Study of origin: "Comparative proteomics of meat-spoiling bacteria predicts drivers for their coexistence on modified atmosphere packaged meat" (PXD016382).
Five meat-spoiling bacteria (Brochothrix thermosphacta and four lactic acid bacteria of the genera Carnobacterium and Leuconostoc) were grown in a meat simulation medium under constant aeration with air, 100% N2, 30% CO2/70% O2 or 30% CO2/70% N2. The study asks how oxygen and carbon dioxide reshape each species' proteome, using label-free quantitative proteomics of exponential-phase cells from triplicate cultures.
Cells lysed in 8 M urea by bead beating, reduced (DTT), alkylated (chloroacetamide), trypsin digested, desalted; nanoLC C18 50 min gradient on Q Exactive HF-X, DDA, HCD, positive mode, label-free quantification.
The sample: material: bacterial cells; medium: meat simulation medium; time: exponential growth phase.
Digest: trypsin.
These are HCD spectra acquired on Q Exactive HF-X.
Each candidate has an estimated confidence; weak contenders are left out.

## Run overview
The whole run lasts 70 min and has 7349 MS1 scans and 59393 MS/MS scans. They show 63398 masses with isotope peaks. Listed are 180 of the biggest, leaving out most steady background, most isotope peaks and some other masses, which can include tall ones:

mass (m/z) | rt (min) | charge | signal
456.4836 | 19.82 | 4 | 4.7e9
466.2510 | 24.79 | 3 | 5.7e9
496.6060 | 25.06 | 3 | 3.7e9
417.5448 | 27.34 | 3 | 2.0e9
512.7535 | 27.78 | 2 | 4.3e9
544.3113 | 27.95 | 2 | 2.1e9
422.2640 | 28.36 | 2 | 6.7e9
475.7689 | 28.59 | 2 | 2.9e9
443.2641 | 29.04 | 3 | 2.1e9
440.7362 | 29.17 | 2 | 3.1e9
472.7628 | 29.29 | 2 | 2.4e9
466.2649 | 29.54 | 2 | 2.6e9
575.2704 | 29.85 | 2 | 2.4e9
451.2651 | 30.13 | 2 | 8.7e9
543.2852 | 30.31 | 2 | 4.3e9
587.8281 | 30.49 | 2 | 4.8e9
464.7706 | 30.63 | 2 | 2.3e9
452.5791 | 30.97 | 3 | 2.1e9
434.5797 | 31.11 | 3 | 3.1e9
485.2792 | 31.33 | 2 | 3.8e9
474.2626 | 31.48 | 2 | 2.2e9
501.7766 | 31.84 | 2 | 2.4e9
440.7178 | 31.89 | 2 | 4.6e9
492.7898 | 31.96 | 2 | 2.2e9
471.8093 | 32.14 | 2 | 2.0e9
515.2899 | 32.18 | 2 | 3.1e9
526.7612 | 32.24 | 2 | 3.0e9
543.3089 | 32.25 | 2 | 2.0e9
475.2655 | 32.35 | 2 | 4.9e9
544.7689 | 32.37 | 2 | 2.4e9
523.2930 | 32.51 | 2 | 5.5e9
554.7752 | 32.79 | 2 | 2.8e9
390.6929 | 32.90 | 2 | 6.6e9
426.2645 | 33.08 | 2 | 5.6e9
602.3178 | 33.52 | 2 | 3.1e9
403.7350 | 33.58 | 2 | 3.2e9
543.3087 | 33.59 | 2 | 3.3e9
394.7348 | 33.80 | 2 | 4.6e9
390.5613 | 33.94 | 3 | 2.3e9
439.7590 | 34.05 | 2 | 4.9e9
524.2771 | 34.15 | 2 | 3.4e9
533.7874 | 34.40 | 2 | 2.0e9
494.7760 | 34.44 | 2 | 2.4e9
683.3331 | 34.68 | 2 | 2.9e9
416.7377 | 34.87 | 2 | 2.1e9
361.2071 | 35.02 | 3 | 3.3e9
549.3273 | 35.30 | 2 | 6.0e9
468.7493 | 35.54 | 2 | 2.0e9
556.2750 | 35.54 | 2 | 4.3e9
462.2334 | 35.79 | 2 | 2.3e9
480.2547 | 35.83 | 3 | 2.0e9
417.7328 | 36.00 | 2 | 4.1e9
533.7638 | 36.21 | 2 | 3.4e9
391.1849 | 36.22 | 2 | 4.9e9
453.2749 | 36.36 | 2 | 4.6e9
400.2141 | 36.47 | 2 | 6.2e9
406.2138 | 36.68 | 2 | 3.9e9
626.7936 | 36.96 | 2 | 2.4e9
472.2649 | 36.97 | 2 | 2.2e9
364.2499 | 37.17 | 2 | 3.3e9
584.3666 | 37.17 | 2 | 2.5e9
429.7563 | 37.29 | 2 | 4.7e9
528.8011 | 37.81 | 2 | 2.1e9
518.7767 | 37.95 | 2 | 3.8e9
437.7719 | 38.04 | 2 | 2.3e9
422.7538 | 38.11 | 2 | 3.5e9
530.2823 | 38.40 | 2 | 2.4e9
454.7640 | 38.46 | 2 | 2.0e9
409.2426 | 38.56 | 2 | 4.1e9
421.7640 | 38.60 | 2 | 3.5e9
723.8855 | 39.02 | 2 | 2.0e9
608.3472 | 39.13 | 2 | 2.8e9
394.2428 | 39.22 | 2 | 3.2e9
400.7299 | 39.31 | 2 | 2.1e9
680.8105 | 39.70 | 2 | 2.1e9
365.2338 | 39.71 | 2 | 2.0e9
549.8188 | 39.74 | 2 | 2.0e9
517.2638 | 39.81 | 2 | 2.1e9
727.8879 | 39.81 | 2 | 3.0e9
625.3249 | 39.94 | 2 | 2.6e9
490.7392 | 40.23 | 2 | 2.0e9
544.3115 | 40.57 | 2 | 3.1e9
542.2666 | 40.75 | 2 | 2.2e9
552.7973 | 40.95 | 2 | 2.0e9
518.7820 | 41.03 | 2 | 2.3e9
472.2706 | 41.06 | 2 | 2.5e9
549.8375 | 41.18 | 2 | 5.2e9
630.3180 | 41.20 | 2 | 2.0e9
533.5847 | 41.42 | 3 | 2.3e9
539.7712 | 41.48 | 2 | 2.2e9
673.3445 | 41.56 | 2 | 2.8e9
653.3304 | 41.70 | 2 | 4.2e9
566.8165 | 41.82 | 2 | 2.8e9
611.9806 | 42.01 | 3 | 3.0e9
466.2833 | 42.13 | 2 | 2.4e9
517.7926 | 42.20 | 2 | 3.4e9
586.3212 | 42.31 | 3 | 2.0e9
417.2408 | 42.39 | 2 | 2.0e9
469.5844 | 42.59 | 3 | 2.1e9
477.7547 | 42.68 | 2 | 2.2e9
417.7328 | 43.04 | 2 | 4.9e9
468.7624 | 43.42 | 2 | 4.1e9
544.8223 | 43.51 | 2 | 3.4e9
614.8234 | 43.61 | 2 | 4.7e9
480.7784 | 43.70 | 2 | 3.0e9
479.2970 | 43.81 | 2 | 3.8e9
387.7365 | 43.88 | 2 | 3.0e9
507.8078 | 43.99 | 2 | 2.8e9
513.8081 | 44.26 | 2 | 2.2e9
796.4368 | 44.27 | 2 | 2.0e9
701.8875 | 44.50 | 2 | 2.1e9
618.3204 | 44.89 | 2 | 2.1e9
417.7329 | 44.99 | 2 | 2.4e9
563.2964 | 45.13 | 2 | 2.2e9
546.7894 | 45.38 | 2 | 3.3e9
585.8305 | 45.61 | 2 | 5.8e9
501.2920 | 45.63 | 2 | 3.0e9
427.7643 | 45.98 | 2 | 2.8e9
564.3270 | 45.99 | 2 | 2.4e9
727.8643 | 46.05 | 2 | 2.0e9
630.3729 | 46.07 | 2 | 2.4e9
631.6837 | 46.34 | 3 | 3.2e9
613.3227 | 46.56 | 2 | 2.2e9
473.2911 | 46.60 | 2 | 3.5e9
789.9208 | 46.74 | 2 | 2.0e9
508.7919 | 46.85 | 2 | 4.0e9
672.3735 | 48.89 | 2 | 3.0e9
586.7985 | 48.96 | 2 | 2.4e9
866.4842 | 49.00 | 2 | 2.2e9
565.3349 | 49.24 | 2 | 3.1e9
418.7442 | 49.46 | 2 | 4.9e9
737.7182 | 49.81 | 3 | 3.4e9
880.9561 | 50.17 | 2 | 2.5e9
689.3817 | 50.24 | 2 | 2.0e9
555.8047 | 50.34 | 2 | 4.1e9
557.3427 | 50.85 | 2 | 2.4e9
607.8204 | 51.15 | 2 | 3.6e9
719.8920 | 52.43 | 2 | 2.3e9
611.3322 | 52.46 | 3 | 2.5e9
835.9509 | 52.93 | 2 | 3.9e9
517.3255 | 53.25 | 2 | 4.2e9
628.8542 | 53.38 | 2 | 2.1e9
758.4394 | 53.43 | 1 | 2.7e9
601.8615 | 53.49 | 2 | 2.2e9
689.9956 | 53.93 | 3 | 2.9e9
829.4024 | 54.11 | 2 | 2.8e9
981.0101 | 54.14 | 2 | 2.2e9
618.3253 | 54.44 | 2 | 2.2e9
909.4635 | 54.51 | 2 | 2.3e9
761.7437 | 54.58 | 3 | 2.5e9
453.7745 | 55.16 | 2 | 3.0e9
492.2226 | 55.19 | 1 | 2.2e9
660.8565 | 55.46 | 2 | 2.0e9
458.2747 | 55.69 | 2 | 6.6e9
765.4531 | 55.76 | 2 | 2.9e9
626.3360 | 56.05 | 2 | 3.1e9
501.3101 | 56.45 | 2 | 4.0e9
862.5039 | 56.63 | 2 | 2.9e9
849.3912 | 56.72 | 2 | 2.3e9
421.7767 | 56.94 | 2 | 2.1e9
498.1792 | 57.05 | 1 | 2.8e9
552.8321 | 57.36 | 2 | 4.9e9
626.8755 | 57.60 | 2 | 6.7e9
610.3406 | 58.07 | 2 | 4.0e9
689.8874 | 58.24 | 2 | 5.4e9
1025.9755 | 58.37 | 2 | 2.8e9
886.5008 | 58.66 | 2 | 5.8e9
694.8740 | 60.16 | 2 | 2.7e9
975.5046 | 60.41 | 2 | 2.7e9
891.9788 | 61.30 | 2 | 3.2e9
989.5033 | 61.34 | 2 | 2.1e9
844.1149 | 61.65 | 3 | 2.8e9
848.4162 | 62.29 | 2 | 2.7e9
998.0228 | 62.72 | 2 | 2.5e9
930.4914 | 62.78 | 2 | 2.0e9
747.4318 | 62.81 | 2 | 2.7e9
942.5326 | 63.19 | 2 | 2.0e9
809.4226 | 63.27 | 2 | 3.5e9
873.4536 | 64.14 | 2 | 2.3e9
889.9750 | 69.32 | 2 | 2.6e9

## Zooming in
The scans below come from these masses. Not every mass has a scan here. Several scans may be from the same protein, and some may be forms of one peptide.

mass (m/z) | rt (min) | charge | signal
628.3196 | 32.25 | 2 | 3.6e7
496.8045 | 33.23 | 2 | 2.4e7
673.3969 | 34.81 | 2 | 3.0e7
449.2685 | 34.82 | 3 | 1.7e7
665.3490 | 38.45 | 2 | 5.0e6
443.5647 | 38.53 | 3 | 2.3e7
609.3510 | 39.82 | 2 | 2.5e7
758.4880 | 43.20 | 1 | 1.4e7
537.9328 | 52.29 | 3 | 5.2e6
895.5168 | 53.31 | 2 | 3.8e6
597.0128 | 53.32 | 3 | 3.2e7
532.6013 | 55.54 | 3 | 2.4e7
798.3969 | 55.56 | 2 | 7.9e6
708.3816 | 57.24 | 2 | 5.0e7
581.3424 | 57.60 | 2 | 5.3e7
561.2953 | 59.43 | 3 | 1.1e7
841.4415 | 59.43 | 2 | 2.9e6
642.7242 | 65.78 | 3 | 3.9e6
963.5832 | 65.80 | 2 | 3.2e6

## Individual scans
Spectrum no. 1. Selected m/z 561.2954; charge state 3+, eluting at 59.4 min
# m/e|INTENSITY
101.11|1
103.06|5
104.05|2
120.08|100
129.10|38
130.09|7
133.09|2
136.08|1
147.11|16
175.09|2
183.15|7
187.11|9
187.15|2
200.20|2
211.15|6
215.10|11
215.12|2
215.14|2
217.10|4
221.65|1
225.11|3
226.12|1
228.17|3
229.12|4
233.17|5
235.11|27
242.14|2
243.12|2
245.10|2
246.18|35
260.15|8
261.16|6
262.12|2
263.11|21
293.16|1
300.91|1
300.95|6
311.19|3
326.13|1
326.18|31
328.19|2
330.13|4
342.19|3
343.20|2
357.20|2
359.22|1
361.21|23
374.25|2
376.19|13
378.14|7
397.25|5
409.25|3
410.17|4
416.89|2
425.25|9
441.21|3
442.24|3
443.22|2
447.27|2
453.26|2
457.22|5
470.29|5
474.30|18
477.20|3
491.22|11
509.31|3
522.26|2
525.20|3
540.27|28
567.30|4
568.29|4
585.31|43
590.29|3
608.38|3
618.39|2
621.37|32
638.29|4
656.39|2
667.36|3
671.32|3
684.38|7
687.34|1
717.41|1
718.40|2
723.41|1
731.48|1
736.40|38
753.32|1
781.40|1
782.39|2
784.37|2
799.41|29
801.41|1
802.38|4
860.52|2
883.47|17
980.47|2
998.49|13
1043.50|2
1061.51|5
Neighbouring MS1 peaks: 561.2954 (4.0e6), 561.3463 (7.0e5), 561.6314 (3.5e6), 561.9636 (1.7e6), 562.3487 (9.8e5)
Rank 1: KMPLDVDFDFIDVK (very strong, 99%)
From: Hypoxanthine phosphoribosyltransferase (C122C_1818, A0ABP2B2A4)
Fragment assignments: 101.11 -> a1, 104.05 -> imm(M), 120.08 -> imm(F), 129.10 -> y1-18, 130.09 -> y1-17, 147.11 -> y1, 183.15 -> internal PL-28, 187.11 -> internal DV-28, 211.15 -> internal PL, 215.10 -> internal DV, 228.17 -> y2-18, 229.12 -> internal LD, 233.17 -> internal FI-28, 235.11 -> internal DF-28, 242.14 -> b2-18, 243.12 -> b2-17, 246.18 -> y2, 260.15 -> b2, 261.16 -> internal FI, 263.11 -> internal DF, 293.16 -> b5^2, 311.19 -> y5^2, 326.18 -> internal PLD, 330.13 -> internal DVD, 342.19 -> internal MPL, 343.20 -> y3-18, 357.20 -> b3, 361.21 -> y3, 376.19 -> internal DFI, 378.14 -> internal DFD, 410.17 -> internal FDF, 425.25 -> internal PLDV, 442.24 -> y7^2, 443.22 -> internal LDVD, 453.26 -> b4-17, 457.22 -> internal MPLD, 470.29 -> b4, 474.30 -> y4, 491.22 -> internal DFID, 522.26 -> b9-18^2, 525.20 -> internal DFDF, 540.27 -> internal PLDVD, 567.30 -> b5-18, 568.29 -> b5-17, 585.31 -> b5, 621.37 -> y5, 656.39 -> a6, 667.36 -> b6-17, 684.38 -> b6, 687.34 -> internal PLDVDF, 736.40 -> y6, 781.40 -> b7-18, 782.39 -> b7-17, 799.41 -> b7, 883.47 -> y7, 998.49 -> y8, 1043.50 -> b9-18, 1061.51 -> b9

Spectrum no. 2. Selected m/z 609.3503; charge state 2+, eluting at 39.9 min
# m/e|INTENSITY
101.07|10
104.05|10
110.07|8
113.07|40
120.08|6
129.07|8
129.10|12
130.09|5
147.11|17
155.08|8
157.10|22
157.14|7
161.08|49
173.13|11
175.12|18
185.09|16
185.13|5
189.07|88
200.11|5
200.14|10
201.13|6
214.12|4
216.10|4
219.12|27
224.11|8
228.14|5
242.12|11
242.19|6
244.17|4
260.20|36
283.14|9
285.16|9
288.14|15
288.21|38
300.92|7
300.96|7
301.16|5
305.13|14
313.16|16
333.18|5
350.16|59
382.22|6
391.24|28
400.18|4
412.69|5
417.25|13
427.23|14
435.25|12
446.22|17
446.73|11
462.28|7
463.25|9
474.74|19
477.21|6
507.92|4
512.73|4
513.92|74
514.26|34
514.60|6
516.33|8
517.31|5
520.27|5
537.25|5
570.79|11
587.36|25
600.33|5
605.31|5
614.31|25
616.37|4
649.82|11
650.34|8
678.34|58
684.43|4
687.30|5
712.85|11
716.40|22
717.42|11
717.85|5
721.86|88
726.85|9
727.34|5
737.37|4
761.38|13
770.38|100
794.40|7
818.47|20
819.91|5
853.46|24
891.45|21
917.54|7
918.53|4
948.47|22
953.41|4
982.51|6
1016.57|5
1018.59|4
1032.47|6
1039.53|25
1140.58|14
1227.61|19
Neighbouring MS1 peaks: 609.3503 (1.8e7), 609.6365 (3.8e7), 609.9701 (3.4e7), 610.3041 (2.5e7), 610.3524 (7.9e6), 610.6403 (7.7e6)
Rank 1: GAATVTTVALADK (strong, 90%)
From: Hypoxanthine phosphoribosyltransferase (C122C_1818, A0ABP2B2A4)
Fragment assignments: 101.07 -> a2, 129.07 -> b2, 129.10 -> y1-18, 130.09 -> y1-17, 147.11 -> y1, 200.11 -> b3, 283.14 -> b4-18, 301.16 -> b4, 333.18 -> y3, 382.22 -> b5-18, 517.31 -> y5, 616.37 -> y6, 717.42 -> y7, 818.47 -> y8, 917.54 -> y9, 1018.59 -> y10
Apparently also in the isolation window: GMVPSGASTGEHEAVELR, 3+, precursor 609.64. Ions: 175.12 -> y1, 189.07 -> b2, 288.14 -> b3, 288.21 -> y2, 417.25 -> y3, 587.36 -> y5, 716.40 -> y6, 853.46 -> y7, 982.51 -> y8, 1039.53 -> y9, 1140.58 -> y10, 1227.61 -> y11

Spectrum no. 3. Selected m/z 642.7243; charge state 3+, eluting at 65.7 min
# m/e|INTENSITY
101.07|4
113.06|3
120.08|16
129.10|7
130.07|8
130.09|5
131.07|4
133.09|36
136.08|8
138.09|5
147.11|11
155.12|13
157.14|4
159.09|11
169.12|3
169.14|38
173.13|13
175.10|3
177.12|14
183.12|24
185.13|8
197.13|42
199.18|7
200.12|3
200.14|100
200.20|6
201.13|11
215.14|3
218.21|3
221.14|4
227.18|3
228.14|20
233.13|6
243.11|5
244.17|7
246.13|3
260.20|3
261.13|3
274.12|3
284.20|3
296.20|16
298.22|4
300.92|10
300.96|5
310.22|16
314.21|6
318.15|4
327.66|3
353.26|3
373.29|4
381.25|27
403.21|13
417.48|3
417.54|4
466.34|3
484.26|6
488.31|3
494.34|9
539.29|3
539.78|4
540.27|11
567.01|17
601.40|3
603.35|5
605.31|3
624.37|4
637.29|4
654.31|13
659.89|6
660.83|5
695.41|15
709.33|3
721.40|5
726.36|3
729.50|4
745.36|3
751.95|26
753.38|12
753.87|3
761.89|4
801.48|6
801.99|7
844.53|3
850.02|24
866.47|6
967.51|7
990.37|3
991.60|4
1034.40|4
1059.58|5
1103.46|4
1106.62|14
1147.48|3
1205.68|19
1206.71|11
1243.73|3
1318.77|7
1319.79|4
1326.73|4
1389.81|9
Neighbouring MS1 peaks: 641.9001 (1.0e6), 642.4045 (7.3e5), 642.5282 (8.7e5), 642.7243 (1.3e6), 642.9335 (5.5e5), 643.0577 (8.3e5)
Rank 1: NLPVIAIVDFDKLDLIK (very strong, 99%)
From: Hypoxanthine phosphoribosyltransferase (C122C_1818, A0ABP2B2A4)
Fragment assignments: 120.08 -> imm(F), 129.10 -> y1-18, 130.09 -> y1-17, 147.11 -> y1, 200.14 -> a2, 228.14 -> b2, 260.20 -> y2, 284.20 -> internal VIA, 298.22 -> internal IAI, 310.22 -> internal LPV, 373.29 -> y3, 381.25 -> internal PVIA, 488.31 -> y4, 494.34 -> internal PVIAI, 567.01 -> y15^3, 601.40 -> y5, 603.35 -> y10^2, 659.89 -> y11^2, 695.41 -> y12^2, 729.50 -> y6, 751.95 -> y13^2, 801.48 -> y14^2, 801.99 -> y14^2 13C, 844.53 -> y7, 850.02 -> y15^2, 991.60 -> y8, 1106.62 -> y9, 1205.68 -> y10, 1318.77 -> y11, 1389.81 -> y12

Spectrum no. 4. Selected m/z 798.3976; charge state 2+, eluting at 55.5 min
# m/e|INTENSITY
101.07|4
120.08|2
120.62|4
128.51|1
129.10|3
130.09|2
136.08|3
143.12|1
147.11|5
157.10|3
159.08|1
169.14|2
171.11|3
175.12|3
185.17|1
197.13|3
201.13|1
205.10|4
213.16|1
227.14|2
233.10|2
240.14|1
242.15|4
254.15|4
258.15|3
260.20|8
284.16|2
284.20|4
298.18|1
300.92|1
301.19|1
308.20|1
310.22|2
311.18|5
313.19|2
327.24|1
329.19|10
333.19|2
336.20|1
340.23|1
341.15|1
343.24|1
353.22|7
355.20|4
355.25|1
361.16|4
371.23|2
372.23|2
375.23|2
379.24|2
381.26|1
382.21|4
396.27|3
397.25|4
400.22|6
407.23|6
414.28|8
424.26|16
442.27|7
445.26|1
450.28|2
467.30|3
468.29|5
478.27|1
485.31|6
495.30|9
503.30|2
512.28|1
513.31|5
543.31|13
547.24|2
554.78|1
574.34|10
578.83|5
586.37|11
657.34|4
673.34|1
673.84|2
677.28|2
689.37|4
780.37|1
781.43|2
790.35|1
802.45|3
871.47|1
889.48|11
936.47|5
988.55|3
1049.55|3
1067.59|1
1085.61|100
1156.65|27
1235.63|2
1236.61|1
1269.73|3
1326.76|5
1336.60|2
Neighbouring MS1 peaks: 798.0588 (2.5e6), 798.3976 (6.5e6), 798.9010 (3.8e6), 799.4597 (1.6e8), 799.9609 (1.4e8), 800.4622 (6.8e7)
Rank 1: TMQWLHNYFDLK (strong, 90%)
From: Hypoxanthine phosphoribosyltransferase (C122C_1818, A0ABP2B2A4)
Fragment assignments: 101.07 -> imm(Q), 120.08 -> imm(F), 129.10 -> y1-18, 130.09 -> y1-17, 136.08 -> imm(Y), 147.11 -> y1, 205.10 -> a2, 233.10 -> b2, 260.20 -> y2, 361.16 -> b3, 375.23 -> y3, 547.24 -> b4, 673.34 -> y10-18^2, 673.84 -> y10-17^2, 936.47 -> y7, 1049.55 -> y8, 1235.63 -> y9, 1336.60 -> b10

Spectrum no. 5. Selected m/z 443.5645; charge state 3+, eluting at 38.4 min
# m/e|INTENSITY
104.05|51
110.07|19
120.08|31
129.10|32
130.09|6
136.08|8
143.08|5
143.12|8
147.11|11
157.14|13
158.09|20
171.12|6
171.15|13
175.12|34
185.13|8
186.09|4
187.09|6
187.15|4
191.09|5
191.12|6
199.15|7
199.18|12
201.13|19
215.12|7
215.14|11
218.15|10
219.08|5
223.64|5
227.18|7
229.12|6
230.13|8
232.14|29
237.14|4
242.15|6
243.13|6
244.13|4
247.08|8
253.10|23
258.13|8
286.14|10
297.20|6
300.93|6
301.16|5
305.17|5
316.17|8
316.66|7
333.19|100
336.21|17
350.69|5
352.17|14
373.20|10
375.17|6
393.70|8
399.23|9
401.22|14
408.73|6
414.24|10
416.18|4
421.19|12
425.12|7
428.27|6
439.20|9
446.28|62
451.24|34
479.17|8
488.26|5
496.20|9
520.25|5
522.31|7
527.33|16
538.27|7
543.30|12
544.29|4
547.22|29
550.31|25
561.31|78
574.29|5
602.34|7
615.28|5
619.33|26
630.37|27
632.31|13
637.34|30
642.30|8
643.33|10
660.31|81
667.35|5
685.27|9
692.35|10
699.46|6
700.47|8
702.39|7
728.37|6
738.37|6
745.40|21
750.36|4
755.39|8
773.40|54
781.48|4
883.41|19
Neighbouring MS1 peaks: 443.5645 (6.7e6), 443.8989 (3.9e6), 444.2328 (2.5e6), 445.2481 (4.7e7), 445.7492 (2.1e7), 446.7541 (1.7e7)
Rank 1: VVHDVSMDLTGR (very strong, 99%)
From: Hypoxanthine phosphoribosyltransferase (C122C_1818, A0ABP2B2A4)
Fragment assignments: 104.05 -> imm(M), 110.07 -> imm(H), 158.09 -> y1-17, 171.15 -> a2, 175.12 -> y1, 187.15 -> internal LT-28, 191.09 -> internal SM-28, 199.15 -> b2, 201.13 -> internal DL-28, 215.12 -> y2-17, 215.14 -> internal LT, 219.08 -> internal SM, 223.64 -> y4^2, 229.12 -> internal DL, 232.14 -> y2, 237.14 -> internal VH, 247.08 -> internal MD, 253.10 -> internal HD, 316.17 -> y3-17, 333.19 -> y3, 336.21 -> b3, 352.17 -> internal VHD, 428.27 -> y4-18, 439.20 -> internal HDVS, 446.28 -> y4, 451.24 -> b4, 522.31 -> a5, 543.30 -> y5-18, 550.31 -> b5, 561.31 -> y5, 619.33 -> b6-18, 637.34 -> b6, 692.35 -> y6, 750.36 -> b7-18, 883.41 -> b8

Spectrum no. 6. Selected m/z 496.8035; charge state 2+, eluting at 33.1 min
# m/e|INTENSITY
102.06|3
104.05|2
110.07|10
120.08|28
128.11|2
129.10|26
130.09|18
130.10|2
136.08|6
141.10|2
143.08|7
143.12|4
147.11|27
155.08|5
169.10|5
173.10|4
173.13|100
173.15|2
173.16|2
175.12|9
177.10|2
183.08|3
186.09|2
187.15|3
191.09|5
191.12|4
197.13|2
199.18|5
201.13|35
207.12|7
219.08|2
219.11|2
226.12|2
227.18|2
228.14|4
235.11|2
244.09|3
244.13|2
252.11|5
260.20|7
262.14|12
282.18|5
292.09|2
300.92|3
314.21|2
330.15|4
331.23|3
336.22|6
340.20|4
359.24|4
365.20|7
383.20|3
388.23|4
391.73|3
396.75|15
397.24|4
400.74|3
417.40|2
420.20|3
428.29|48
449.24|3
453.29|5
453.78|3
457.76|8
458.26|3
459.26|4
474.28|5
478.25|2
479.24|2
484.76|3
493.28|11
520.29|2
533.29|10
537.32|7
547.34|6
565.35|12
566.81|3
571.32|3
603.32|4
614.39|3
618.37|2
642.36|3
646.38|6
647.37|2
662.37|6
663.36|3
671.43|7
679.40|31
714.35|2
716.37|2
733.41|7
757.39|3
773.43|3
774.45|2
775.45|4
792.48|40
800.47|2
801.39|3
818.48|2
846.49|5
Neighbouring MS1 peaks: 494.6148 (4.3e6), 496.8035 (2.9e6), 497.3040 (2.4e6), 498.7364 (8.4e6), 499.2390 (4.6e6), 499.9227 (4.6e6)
Rank 1: SLINHPAIK (very strong, 99%)
From: Hypoxanthine phosphoribosyltransferase (C122C_1818, A0ABP2B2A4)
Fragment assignments: 110.07 -> imm(H), 129.10 -> y1-18, 130.09 -> y1-17, 141.10 -> internal PA-28, 147.11 -> y1, 169.10 -> internal PA, 173.13 -> a2, 199.18 -> internal LI-28, 201.13 -> b2, 227.18 -> internal LI, 228.14 -> internal IN, 252.11 -> internal NH, 260.20 -> y2, 282.18 -> internal PAI, 314.21 -> b3, 331.23 -> y3, 340.20 -> y6^2, 365.20 -> internal INH, 388.23 -> y7-17^2, 396.75 -> y7^2, 428.29 -> y4, 453.29 -> y8^2, 565.35 -> y5, 662.37 -> b6, 679.40 -> y6, 733.41 -> b7, 775.45 -> y7-17, 792.48 -> y7, 846.49 -> b8

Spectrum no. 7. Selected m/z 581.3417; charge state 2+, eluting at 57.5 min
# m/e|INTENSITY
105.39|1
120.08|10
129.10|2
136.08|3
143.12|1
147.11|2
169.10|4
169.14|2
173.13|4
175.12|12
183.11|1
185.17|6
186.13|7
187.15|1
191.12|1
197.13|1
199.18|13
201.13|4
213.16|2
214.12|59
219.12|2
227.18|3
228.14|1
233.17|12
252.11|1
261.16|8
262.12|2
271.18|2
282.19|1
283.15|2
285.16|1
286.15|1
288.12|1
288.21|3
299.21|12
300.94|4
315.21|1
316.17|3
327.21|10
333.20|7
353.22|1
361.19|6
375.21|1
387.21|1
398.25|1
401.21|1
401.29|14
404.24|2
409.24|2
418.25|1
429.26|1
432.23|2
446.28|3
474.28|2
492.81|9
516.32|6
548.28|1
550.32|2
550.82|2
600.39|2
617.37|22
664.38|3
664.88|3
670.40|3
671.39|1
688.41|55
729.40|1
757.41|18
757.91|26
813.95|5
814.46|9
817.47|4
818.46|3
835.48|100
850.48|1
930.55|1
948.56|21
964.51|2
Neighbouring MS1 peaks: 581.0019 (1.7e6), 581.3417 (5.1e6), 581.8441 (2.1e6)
Rank 1: GGVIFATDLLR (very strong, 99%)
From: Hypoxanthine phosphoribosyltransferase (C122C_1818, A0ABP2B2A4)
Fragment assignments: 120.08 -> imm(F), 175.12 -> y1, 185.17 -> internal VI-28, 186.13 -> a3, 191.12 -> internal FA-28, 199.18 -> internal LL-28, 213.16 -> internal VI, 214.12 -> b3, 219.12 -> internal FA, 227.18 -> internal LL, 233.17 -> internal IF-28, 261.16 -> internal IF, 271.18 -> y2-17, 288.12 -> internal ATD, 288.21 -> y2, 299.21 -> a4, 327.21 -> b4, 401.21 -> internal ATDL, 401.29 -> y3, 409.24 -> y7-18^2, 418.25 -> y7^2, 446.28 -> a5, 474.28 -> b5, 516.32 -> y4, 617.37 -> y5, 670.40 -> y6-18, 688.41 -> y6, 817.47 -> y7-18, 818.46 -> y7-17, 835.48 -> y7, 930.55 -> y8-18, 948.56 -> y8

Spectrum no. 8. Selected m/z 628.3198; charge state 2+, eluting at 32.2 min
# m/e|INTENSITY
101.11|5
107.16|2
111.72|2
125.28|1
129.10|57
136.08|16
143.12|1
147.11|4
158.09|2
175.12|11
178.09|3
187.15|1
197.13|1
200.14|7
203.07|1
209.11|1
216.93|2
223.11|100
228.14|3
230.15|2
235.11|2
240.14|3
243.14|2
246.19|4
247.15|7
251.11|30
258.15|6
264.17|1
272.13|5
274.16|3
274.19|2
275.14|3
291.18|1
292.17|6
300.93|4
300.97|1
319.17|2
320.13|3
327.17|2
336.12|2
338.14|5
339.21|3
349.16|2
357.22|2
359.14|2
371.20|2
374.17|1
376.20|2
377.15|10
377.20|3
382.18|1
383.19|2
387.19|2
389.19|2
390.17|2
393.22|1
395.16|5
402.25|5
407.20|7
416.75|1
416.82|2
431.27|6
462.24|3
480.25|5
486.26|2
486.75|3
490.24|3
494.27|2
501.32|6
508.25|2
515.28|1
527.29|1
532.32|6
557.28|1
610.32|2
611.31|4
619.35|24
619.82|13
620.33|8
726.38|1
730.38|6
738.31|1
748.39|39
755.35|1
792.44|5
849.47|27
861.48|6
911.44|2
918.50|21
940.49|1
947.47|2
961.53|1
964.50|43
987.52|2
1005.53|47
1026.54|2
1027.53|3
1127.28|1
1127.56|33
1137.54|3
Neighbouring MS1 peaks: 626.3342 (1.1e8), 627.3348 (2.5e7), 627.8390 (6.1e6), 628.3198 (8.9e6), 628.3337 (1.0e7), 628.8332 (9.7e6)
Rank 1: SYSGLESTGQVK (weak, 50%); alternatively SYSGIESTGQVK (weak, 50%)
Mass alone cannot separate the I and L versions.
From: Hypoxanthine phosphoribosyltransferase (C122C_1818, A0ABP2B2A4)
Fragment assignments (top candidate): 101.11 -> imm(K), 129.10 -> y1-18, 136.08 -> imm(Y), 147.11 -> y1, 200.14 -> internal QV-28, 223.11 -> a2, 228.14 -> internal QV, 240.14 -> internal SGL-18, 243.14 -> internal LE, 246.19 -> y2, 251.11 -> b2, 258.15 -> internal SGL, 320.13 -> b3-18, 338.14 -> b3, 357.22 -> y3-17, 374.17 -> internal STGQ, 377.15 -> b4-18, 387.19 -> internal SGLE, 395.16 -> b4, 431.27 -> y4, 480.25 -> a5, 490.24 -> b5-18, 494.27 -> y10-18^2, 508.25 -> b5, 532.32 -> y5, 619.35 -> y6, 730.38 -> y7-18, 748.39 -> y7, 861.48 -> y8, 918.50 -> y9, 987.52 -> y10-18, 1005.53 -> y10

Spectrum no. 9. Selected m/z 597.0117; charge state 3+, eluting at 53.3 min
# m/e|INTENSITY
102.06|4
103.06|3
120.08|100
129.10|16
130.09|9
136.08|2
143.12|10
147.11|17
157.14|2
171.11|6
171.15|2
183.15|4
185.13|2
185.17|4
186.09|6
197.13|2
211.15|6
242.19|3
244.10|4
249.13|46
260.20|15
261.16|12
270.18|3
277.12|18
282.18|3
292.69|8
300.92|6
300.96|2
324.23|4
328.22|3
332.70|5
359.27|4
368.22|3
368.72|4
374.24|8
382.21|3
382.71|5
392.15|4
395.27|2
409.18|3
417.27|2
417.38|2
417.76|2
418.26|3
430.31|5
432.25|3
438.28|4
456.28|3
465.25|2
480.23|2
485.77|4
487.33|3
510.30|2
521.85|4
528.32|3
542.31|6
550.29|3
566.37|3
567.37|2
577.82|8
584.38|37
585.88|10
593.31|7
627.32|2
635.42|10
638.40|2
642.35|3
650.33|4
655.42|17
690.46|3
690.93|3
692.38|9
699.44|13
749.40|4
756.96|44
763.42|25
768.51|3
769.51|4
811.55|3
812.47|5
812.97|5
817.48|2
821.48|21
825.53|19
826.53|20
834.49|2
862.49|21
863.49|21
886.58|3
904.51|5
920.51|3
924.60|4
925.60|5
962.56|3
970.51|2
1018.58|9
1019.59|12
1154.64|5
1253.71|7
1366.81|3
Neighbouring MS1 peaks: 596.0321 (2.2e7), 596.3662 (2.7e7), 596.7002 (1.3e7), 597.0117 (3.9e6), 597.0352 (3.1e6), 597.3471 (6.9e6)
Rank 1: FEDQVQRPVFIAVLK (very strong, 99%)
From: Hypoxanthine phosphoribosyltransferase (C122C_1818, A0ABP2B2A4)
Fragment assignments: 102.06 -> imm(E), 120.08 -> imm(F), 129.10 -> y1-18, 130.09 -> y1-17, 143.12 -> internal AV-28, 147.11 -> y1, 157.14 -> internal IA-28, 171.11 -> internal AV, 185.13 -> internal IA, 197.13 -> internal PV, 242.19 -> y2-18, 244.10 -> internal DQ, 249.13 -> a2, 260.20 -> y2, 277.12 -> b2, 359.27 -> y3, 392.15 -> b3, 395.27 -> y7^2, 430.31 -> y4, 521.85 -> y9^2, 550.29 -> b9^2, 585.88 -> y10^2, 635.42 -> y11^2, 690.46 -> y6, 690.93 -> y12-17^2, 699.44 -> y12^2, 756.96 -> y13^2, 812.47 -> y14-18^2, 812.97 -> y14-17^2, 821.48 -> y14^2, 886.58 -> y8
Apparently also in the isolation window: LVDHQVAVVGIAPLLNK, 3+, precursor 596.03. Ions: 261.16 -> y2, 374.24 -> y3, 465.25 -> b4, 487.33 -> y4, 584.38 -> y5, 593.31 -> b5, 655.42 -> y6, 692.38 -> b6, 763.42 -> b7, 768.51 -> y7, 825.53 -> y8, 862.49 -> b8, 924.60 -> y9, 1018.58 -> b10

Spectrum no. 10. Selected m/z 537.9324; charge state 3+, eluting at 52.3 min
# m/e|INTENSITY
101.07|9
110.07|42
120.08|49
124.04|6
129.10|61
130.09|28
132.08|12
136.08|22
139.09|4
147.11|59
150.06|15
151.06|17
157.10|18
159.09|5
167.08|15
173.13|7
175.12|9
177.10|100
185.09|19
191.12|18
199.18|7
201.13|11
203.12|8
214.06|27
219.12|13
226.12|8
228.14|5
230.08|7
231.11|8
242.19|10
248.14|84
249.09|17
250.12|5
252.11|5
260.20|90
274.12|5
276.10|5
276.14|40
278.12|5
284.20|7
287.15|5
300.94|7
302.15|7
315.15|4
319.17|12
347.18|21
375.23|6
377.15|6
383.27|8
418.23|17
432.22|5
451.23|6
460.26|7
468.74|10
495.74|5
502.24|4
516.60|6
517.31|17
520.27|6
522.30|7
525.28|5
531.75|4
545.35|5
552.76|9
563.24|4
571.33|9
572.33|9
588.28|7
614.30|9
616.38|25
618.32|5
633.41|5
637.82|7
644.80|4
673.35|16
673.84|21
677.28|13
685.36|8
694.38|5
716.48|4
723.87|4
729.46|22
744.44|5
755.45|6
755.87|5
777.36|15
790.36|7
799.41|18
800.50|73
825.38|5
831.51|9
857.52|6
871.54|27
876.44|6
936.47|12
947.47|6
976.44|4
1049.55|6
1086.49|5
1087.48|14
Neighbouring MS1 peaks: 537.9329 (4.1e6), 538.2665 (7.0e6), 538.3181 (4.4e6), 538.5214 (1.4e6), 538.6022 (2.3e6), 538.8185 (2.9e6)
Against scan 4, this peptide measures about 15.99 Da heavier. Shared peaks include that scan's y1, y2, y7 and y8. Shifted by that mass: that scan's b2 to 249.09, b3 to 377.15, b4 to 563.24.
Rank 1: TM[Oxidation]QWLHNYFDLK (very strong, 99%)
From: Hypoxanthine phosphoribosyltransferase (C122C_1818, A0ABP2B2A4)
Fragment assignments: 101.07 -> imm(Q), 110.07 -> imm(H), 120.08 -> imm(F), 129.10 -> y1-18, 130.09 -> y1-17, 136.08 -> imm(Y), 147.11 -> y1, 159.09 -> imm(W), 185.09 -> b2-64, 242.19 -> y2-18, 249.09 -> b2, 260.20 -> y2, 377.15 -> b3, 468.74 -> y7^2, 516.60 -> p-64^3, 522.30 -> y4, 525.28 -> y8^2, 563.24 -> b4, 618.32 -> y9^2, 673.35 -> y10-18^2, 673.84 -> y10-17^2, 685.36 -> y5, 723.87 -> y11-64^2, 755.87 -> y11^2, 799.41 -> y6, 936.47 -> y7, 1049.55 -> y8

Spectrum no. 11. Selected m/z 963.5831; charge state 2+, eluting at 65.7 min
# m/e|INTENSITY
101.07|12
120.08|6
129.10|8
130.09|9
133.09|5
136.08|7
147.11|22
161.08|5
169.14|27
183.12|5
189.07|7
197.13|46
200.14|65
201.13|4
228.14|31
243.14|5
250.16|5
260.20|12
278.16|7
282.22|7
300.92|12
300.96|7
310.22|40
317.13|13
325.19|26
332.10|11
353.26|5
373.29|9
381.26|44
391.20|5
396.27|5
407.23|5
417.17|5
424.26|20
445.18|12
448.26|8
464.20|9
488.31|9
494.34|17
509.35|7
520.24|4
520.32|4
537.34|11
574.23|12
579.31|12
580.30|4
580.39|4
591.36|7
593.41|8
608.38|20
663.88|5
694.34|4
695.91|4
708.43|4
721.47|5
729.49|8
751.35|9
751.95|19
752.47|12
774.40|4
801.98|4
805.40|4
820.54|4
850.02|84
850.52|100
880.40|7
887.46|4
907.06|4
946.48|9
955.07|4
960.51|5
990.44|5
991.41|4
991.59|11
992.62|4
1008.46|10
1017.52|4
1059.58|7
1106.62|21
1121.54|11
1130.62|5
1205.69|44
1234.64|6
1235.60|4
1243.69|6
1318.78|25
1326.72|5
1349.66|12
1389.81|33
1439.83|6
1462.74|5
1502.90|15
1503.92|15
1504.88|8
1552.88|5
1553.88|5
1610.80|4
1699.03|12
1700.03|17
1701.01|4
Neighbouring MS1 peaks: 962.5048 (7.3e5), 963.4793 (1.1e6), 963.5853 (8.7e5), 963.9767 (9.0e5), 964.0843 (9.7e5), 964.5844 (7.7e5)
Same neutral mass as scan 3, at another charge and at about the same time. The peaks in common include that scan's y6, y8, y9, y10, y11, y12, y13^2 and y15^2.
Rank 1: NLPVIAIVDFDKLDLIK (very strong, 99%)
From: Hypoxanthine phosphoribosyltransferase (C122C_1818, A0ABP2B2A4)
Fragment assignments: 120.08 -> imm(F), 129.10 -> y1-18, 130.09 -> y1-17, 147.11 -> y1, 169.14 -> internal PV-28, 197.13 -> internal PV, 200.14 -> a2, 228.14 -> b2, 260.20 -> y2, 310.22 -> internal LPV, 325.19 -> b3, 373.29 -> y3, 381.26 -> internal PVIA, 391.20 -> internal FDK, 396.27 -> a4, 407.23 -> b4-17, 424.26 -> b4, 488.31 -> y4, 494.34 -> internal PVIAI, 509.35 -> a5, 520.32 -> b5-17, 537.34 -> b5, 591.36 -> b6-17, 593.41 -> internal PVIAIV, 608.38 -> b6, 721.47 -> b7, 729.49 -> y6, 751.95 -> y13^2, 820.54 -> b8, 850.02 -> y15^2, 850.52 -> y15^2 13C, 955.07 -> p-17^2, 991.59 -> y8, 1106.62 -> y9, 1205.69 -> y10, 1318.78 -> y11, 1389.81 -> y12, 1502.90 -> y13, 1553.88 -> b14, 1699.03 -> y15, 1700.03 -> y15 13C

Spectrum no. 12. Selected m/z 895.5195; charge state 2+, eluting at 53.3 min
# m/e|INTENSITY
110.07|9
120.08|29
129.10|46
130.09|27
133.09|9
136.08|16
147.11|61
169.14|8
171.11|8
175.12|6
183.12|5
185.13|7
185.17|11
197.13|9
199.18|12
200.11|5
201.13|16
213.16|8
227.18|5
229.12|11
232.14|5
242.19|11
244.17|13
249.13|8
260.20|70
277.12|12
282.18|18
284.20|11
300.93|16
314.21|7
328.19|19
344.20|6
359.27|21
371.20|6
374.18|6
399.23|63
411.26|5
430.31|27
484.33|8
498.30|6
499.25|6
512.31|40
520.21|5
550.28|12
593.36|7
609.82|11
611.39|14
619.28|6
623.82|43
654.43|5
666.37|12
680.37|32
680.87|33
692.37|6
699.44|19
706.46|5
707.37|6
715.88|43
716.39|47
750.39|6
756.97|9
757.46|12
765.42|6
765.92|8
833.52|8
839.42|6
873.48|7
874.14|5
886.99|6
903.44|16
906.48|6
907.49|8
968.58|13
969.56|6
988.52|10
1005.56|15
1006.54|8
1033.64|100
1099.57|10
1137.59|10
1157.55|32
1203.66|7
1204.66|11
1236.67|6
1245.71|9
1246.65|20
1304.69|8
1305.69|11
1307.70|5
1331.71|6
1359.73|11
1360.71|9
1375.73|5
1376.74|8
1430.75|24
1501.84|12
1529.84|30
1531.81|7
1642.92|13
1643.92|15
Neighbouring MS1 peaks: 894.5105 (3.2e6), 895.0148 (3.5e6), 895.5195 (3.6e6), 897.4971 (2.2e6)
Rank 1: FEDQVQRPVFIAVLK as its M+1 isotope (very strong, 99%)
From: Hypoxanthine phosphoribosyltransferase (C122C_1818, A0ABP2B2A4)
Fragment assignments: 120.08 -> imm(F), 129.10 -> y1-18, 130.09 -> y1-17, 147.11 -> y1, 242.19 -> y2-18, 249.13 -> a2, 260.20 -> y2, 277.12 -> b2, 284.20 -> internal IAV, 344.20 -> internal PVF, 359.27 -> y3, 430.31 -> y4, 520.21 -> b4, 550.28 -> b9^2, 619.28 -> b5, 623.82 -> b10^2, 680.37 -> b11^2, 680.87 -> b11^2 13C, 699.44 -> y12^2, 707.37 -> b12-17^2, 715.88 -> b12^2, 716.39 -> b12^2 13C, 756.97 -> y13^2, 757.46 -> y13^2 13C, 765.42 -> b13^2, 765.92 -> b13^2 13C, 903.44 -> b7, 1099.57 -> b9, 1246.65 -> b10, 1359.73 -> b11, 1430.75 -> b12, 1501.84 -> a13, 1529.84 -> b13, 1642.92 -> b14, 1643.92 -> b14 13C

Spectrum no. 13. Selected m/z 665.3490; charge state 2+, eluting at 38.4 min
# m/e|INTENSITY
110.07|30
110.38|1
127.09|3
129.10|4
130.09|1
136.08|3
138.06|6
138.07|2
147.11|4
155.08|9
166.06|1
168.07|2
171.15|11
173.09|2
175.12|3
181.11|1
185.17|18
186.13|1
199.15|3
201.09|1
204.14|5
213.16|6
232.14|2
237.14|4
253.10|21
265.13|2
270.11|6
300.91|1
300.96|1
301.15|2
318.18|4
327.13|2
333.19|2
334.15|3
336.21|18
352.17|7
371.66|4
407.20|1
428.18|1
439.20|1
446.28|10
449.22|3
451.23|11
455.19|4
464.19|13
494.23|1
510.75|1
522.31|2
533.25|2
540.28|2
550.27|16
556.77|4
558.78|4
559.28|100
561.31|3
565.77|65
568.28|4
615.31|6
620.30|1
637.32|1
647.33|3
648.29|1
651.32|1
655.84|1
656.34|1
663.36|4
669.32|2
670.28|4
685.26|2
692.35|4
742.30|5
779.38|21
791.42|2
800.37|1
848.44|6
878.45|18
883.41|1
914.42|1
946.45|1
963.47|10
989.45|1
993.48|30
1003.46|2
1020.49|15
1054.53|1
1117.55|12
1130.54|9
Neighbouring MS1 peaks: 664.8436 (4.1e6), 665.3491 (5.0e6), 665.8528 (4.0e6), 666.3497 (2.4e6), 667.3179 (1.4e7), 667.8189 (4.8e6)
Rank 1: VVHDVSMDLTGR as its M+1 isotope (very strong, 99%)
From: Hypoxanthine phosphoribosyltransferase (C122C_1818, A0ABP2B2A4)
Fragment assignments: 110.07 -> imm(H), 171.15 -> a2, 175.12 -> y1, 199.15 -> b2, 232.14 -> y2, 237.14 -> internal VH, 253.10 -> internal HD, 333.19 -> y3, 336.21 -> b3, 352.17 -> internal VHD, 439.20 -> internal HDVS, 446.28 -> y4, 451.23 -> b4, 556.77 -> y10-18^2, 561.31 -> y5, 565.77 -> y10^2, 615.31 -> y11^2, 655.84 -> p-18^2, 656.34 -> p-18^2 13C, 692.35 -> y6, 779.38 -> y7, 878.45 -> y8, 883.41 -> b8, 993.48 -> y9, 1130.54 -> y10

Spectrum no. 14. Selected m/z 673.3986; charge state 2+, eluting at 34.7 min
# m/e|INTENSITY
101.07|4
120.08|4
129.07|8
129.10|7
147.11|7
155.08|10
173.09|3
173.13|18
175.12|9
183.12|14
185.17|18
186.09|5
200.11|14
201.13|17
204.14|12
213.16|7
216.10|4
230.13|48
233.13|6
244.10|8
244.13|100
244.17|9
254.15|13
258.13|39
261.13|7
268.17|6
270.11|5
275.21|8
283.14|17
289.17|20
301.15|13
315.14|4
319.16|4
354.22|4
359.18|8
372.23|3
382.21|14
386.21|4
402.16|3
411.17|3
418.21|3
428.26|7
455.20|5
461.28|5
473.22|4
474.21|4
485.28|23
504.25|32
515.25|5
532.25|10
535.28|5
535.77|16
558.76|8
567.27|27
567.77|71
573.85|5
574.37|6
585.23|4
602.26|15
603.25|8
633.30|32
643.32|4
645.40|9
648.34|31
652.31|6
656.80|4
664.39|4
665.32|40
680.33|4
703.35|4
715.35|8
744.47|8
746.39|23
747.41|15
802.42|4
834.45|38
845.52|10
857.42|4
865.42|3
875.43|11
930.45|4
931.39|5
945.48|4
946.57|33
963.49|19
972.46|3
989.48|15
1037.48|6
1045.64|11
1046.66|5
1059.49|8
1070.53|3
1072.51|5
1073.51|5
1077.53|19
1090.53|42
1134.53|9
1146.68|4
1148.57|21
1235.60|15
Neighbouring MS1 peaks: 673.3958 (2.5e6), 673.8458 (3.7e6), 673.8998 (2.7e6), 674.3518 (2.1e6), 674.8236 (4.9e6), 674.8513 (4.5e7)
Compared with scan 2, the neutral mass is about 128.10 Da heavier. Shared peaks include scan 2's b2, b3, b4 and y1. Moved by the same mass: that scan's y3 to 461.28 (y4 here), y5 to 645.40 (y6 here), y6 to 744.47 (y7 here), y7 to 845.52 (y8 here), y8 to 946.57 (y9 here).
Rank 1: GAATVTTVALADKK (strong, 90%)
From: Hypoxanthine phosphoribosyltransferase (C122C_1818, A0ABP2B2A4)
Fragment assignments: 101.07 -> a2, 129.07 -> b2, 129.10 -> y1-18, 147.11 -> y1, 200.11 -> b3, 275.21 -> y2, 283.14 -> b4-18, 301.15 -> b4, 372.23 -> y3-18, 382.21 -> b5-18, 461.28 -> y4, 573.85 -> y11^2, 574.37 -> y5, 645.40 -> y6, 664.39 -> p-18^2, 744.47 -> y7, 845.52 -> y8, 946.57 -> y9, 1045.64 -> y10, 1146.68 -> y11

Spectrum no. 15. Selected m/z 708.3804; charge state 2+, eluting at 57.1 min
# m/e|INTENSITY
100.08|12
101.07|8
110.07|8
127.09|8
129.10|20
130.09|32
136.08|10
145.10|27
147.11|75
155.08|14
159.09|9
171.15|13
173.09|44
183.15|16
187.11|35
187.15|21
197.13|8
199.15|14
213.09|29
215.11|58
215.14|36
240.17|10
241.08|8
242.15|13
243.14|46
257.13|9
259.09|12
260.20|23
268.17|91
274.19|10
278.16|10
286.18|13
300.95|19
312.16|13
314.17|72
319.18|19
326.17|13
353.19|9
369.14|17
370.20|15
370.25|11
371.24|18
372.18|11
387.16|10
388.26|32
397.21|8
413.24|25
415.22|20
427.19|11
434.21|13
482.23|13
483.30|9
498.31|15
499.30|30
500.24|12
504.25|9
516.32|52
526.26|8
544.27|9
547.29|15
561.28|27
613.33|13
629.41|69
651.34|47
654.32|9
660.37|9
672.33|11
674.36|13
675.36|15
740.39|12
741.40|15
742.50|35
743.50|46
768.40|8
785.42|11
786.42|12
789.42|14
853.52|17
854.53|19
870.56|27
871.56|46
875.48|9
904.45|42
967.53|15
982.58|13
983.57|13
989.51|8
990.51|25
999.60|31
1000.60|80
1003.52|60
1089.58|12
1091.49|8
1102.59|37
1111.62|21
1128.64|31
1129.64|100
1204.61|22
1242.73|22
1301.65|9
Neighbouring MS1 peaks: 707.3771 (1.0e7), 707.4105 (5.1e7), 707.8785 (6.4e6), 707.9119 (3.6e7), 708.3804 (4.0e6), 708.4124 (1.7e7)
Rank 1: DVVVVDEIIDSGR (very strong, 99%)
From: Hypoxanthine phosphoribosyltransferase (C122C_1818, A0ABP2B2A4)
Fragment assignments: 187.11 -> a2, 215.11 -> b2, 286.18 -> a3, 314.17 -> b3, 319.18 -> y3, 413.24 -> b4, 434.21 -> y4, 547.29 -> y5, 660.37 -> y6, 789.42 -> y7, 904.45 -> y8, 1003.52 -> y9, 1102.59 -> y10
Apparently also in the isolation window: ATIEEQLLQQIK, 2+, precursor 707.41. Ions: 147.11 -> y1, 173.09 -> b2, 260.20 -> y2, 388.26 -> y3, 415.22 -> b4, 516.32 -> y4, 544.27 -> b5, 629.41 -> y5, 672.33 -> b6, 785.42 -> b7, 999.60 -> y8, 1128.64 -> y9

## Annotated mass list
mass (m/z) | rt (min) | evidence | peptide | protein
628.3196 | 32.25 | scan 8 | SYSGLESTGQVK (I or L uncertain) | Hypoxanthine phosphoribosyltransferase (A0ABP2B2A4)
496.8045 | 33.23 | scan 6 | SLINHPAIK | Hypoxanthine phosphoribosyltransferase (A0ABP2B2A4)
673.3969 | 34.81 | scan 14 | GAATVTTVALADKK | Hypoxanthine phosphoribosyltransferase (A0ABP2B2A4)
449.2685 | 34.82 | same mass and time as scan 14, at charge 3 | GAATVTTVALADKK | Hypoxanthine phosphoribosyltransferase (A0ABP2B2A4)
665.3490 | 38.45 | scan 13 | VVHDVSMDLTGR as its M+1 isotope | Hypoxanthine phosphoribosyltransferase (A0ABP2B2A4)
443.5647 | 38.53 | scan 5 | VVHDVSMDLTGR | Hypoxanthine phosphoribosyltransferase (A0ABP2B2A4)
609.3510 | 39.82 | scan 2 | GAATVTTVALADK | Hypoxanthine phosphoribosyltransferase (A0ABP2B2A4)
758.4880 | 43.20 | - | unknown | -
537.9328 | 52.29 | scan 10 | TM[Oxidation]QWLHNYFDLK | Hypoxanthine phosphoribosyltransferase (A0ABP2B2A4)
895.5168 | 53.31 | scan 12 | FEDQVQRPVFIAVLK as its M+1 isotope | Hypoxanthine phosphoribosyltransferase (A0ABP2B2A4)
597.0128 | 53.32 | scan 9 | FEDQVQRPVFIAVLK | Hypoxanthine phosphoribosyltransferase (A0ABP2B2A4)
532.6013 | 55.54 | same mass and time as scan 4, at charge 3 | TMQWLHNYFDLK | Hypoxanthine phosphoribosyltransferase (A0ABP2B2A4)
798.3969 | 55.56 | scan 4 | TMQWLHNYFDLK | Hypoxanthine phosphoribosyltransferase (A0ABP2B2A4)
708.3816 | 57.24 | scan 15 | DVVVVDEIIDSGR | Hypoxanthine phosphoribosyltransferase (A0ABP2B2A4)
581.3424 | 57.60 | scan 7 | GGVIFATDLLR | Hypoxanthine phosphoribosyltransferase (A0ABP2B2A4)
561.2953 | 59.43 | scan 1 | KMPLDVDFDFIDVK | Hypoxanthine phosphoribosyltransferase (A0ABP2B2A4)
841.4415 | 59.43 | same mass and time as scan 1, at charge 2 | KMPLDVDFDFIDVK | Hypoxanthine phosphoribosyltransferase (A0ABP2B2A4)
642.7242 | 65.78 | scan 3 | NLPVIAIVDFDKLDLIK | Hypoxanthine phosphoribosyltransferase (A0ABP2B2A4)
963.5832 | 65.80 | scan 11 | NLPVIAIVDFDKLDLIK | Hypoxanthine phosphoribosyltransferase (A0ABP2B2A4)

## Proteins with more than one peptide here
- Scans 1, 2, 3, 4, 5, 6, 7, 8, 9, 10, 11, 12, 13, 14 and 15: 11 peptides of Hypoxanthine phosphoribosyltransferase (C122C_1818, A0ABP2B2A4). These scans cover residues 3-11, 35-137 and 171-187 of its 187 residues.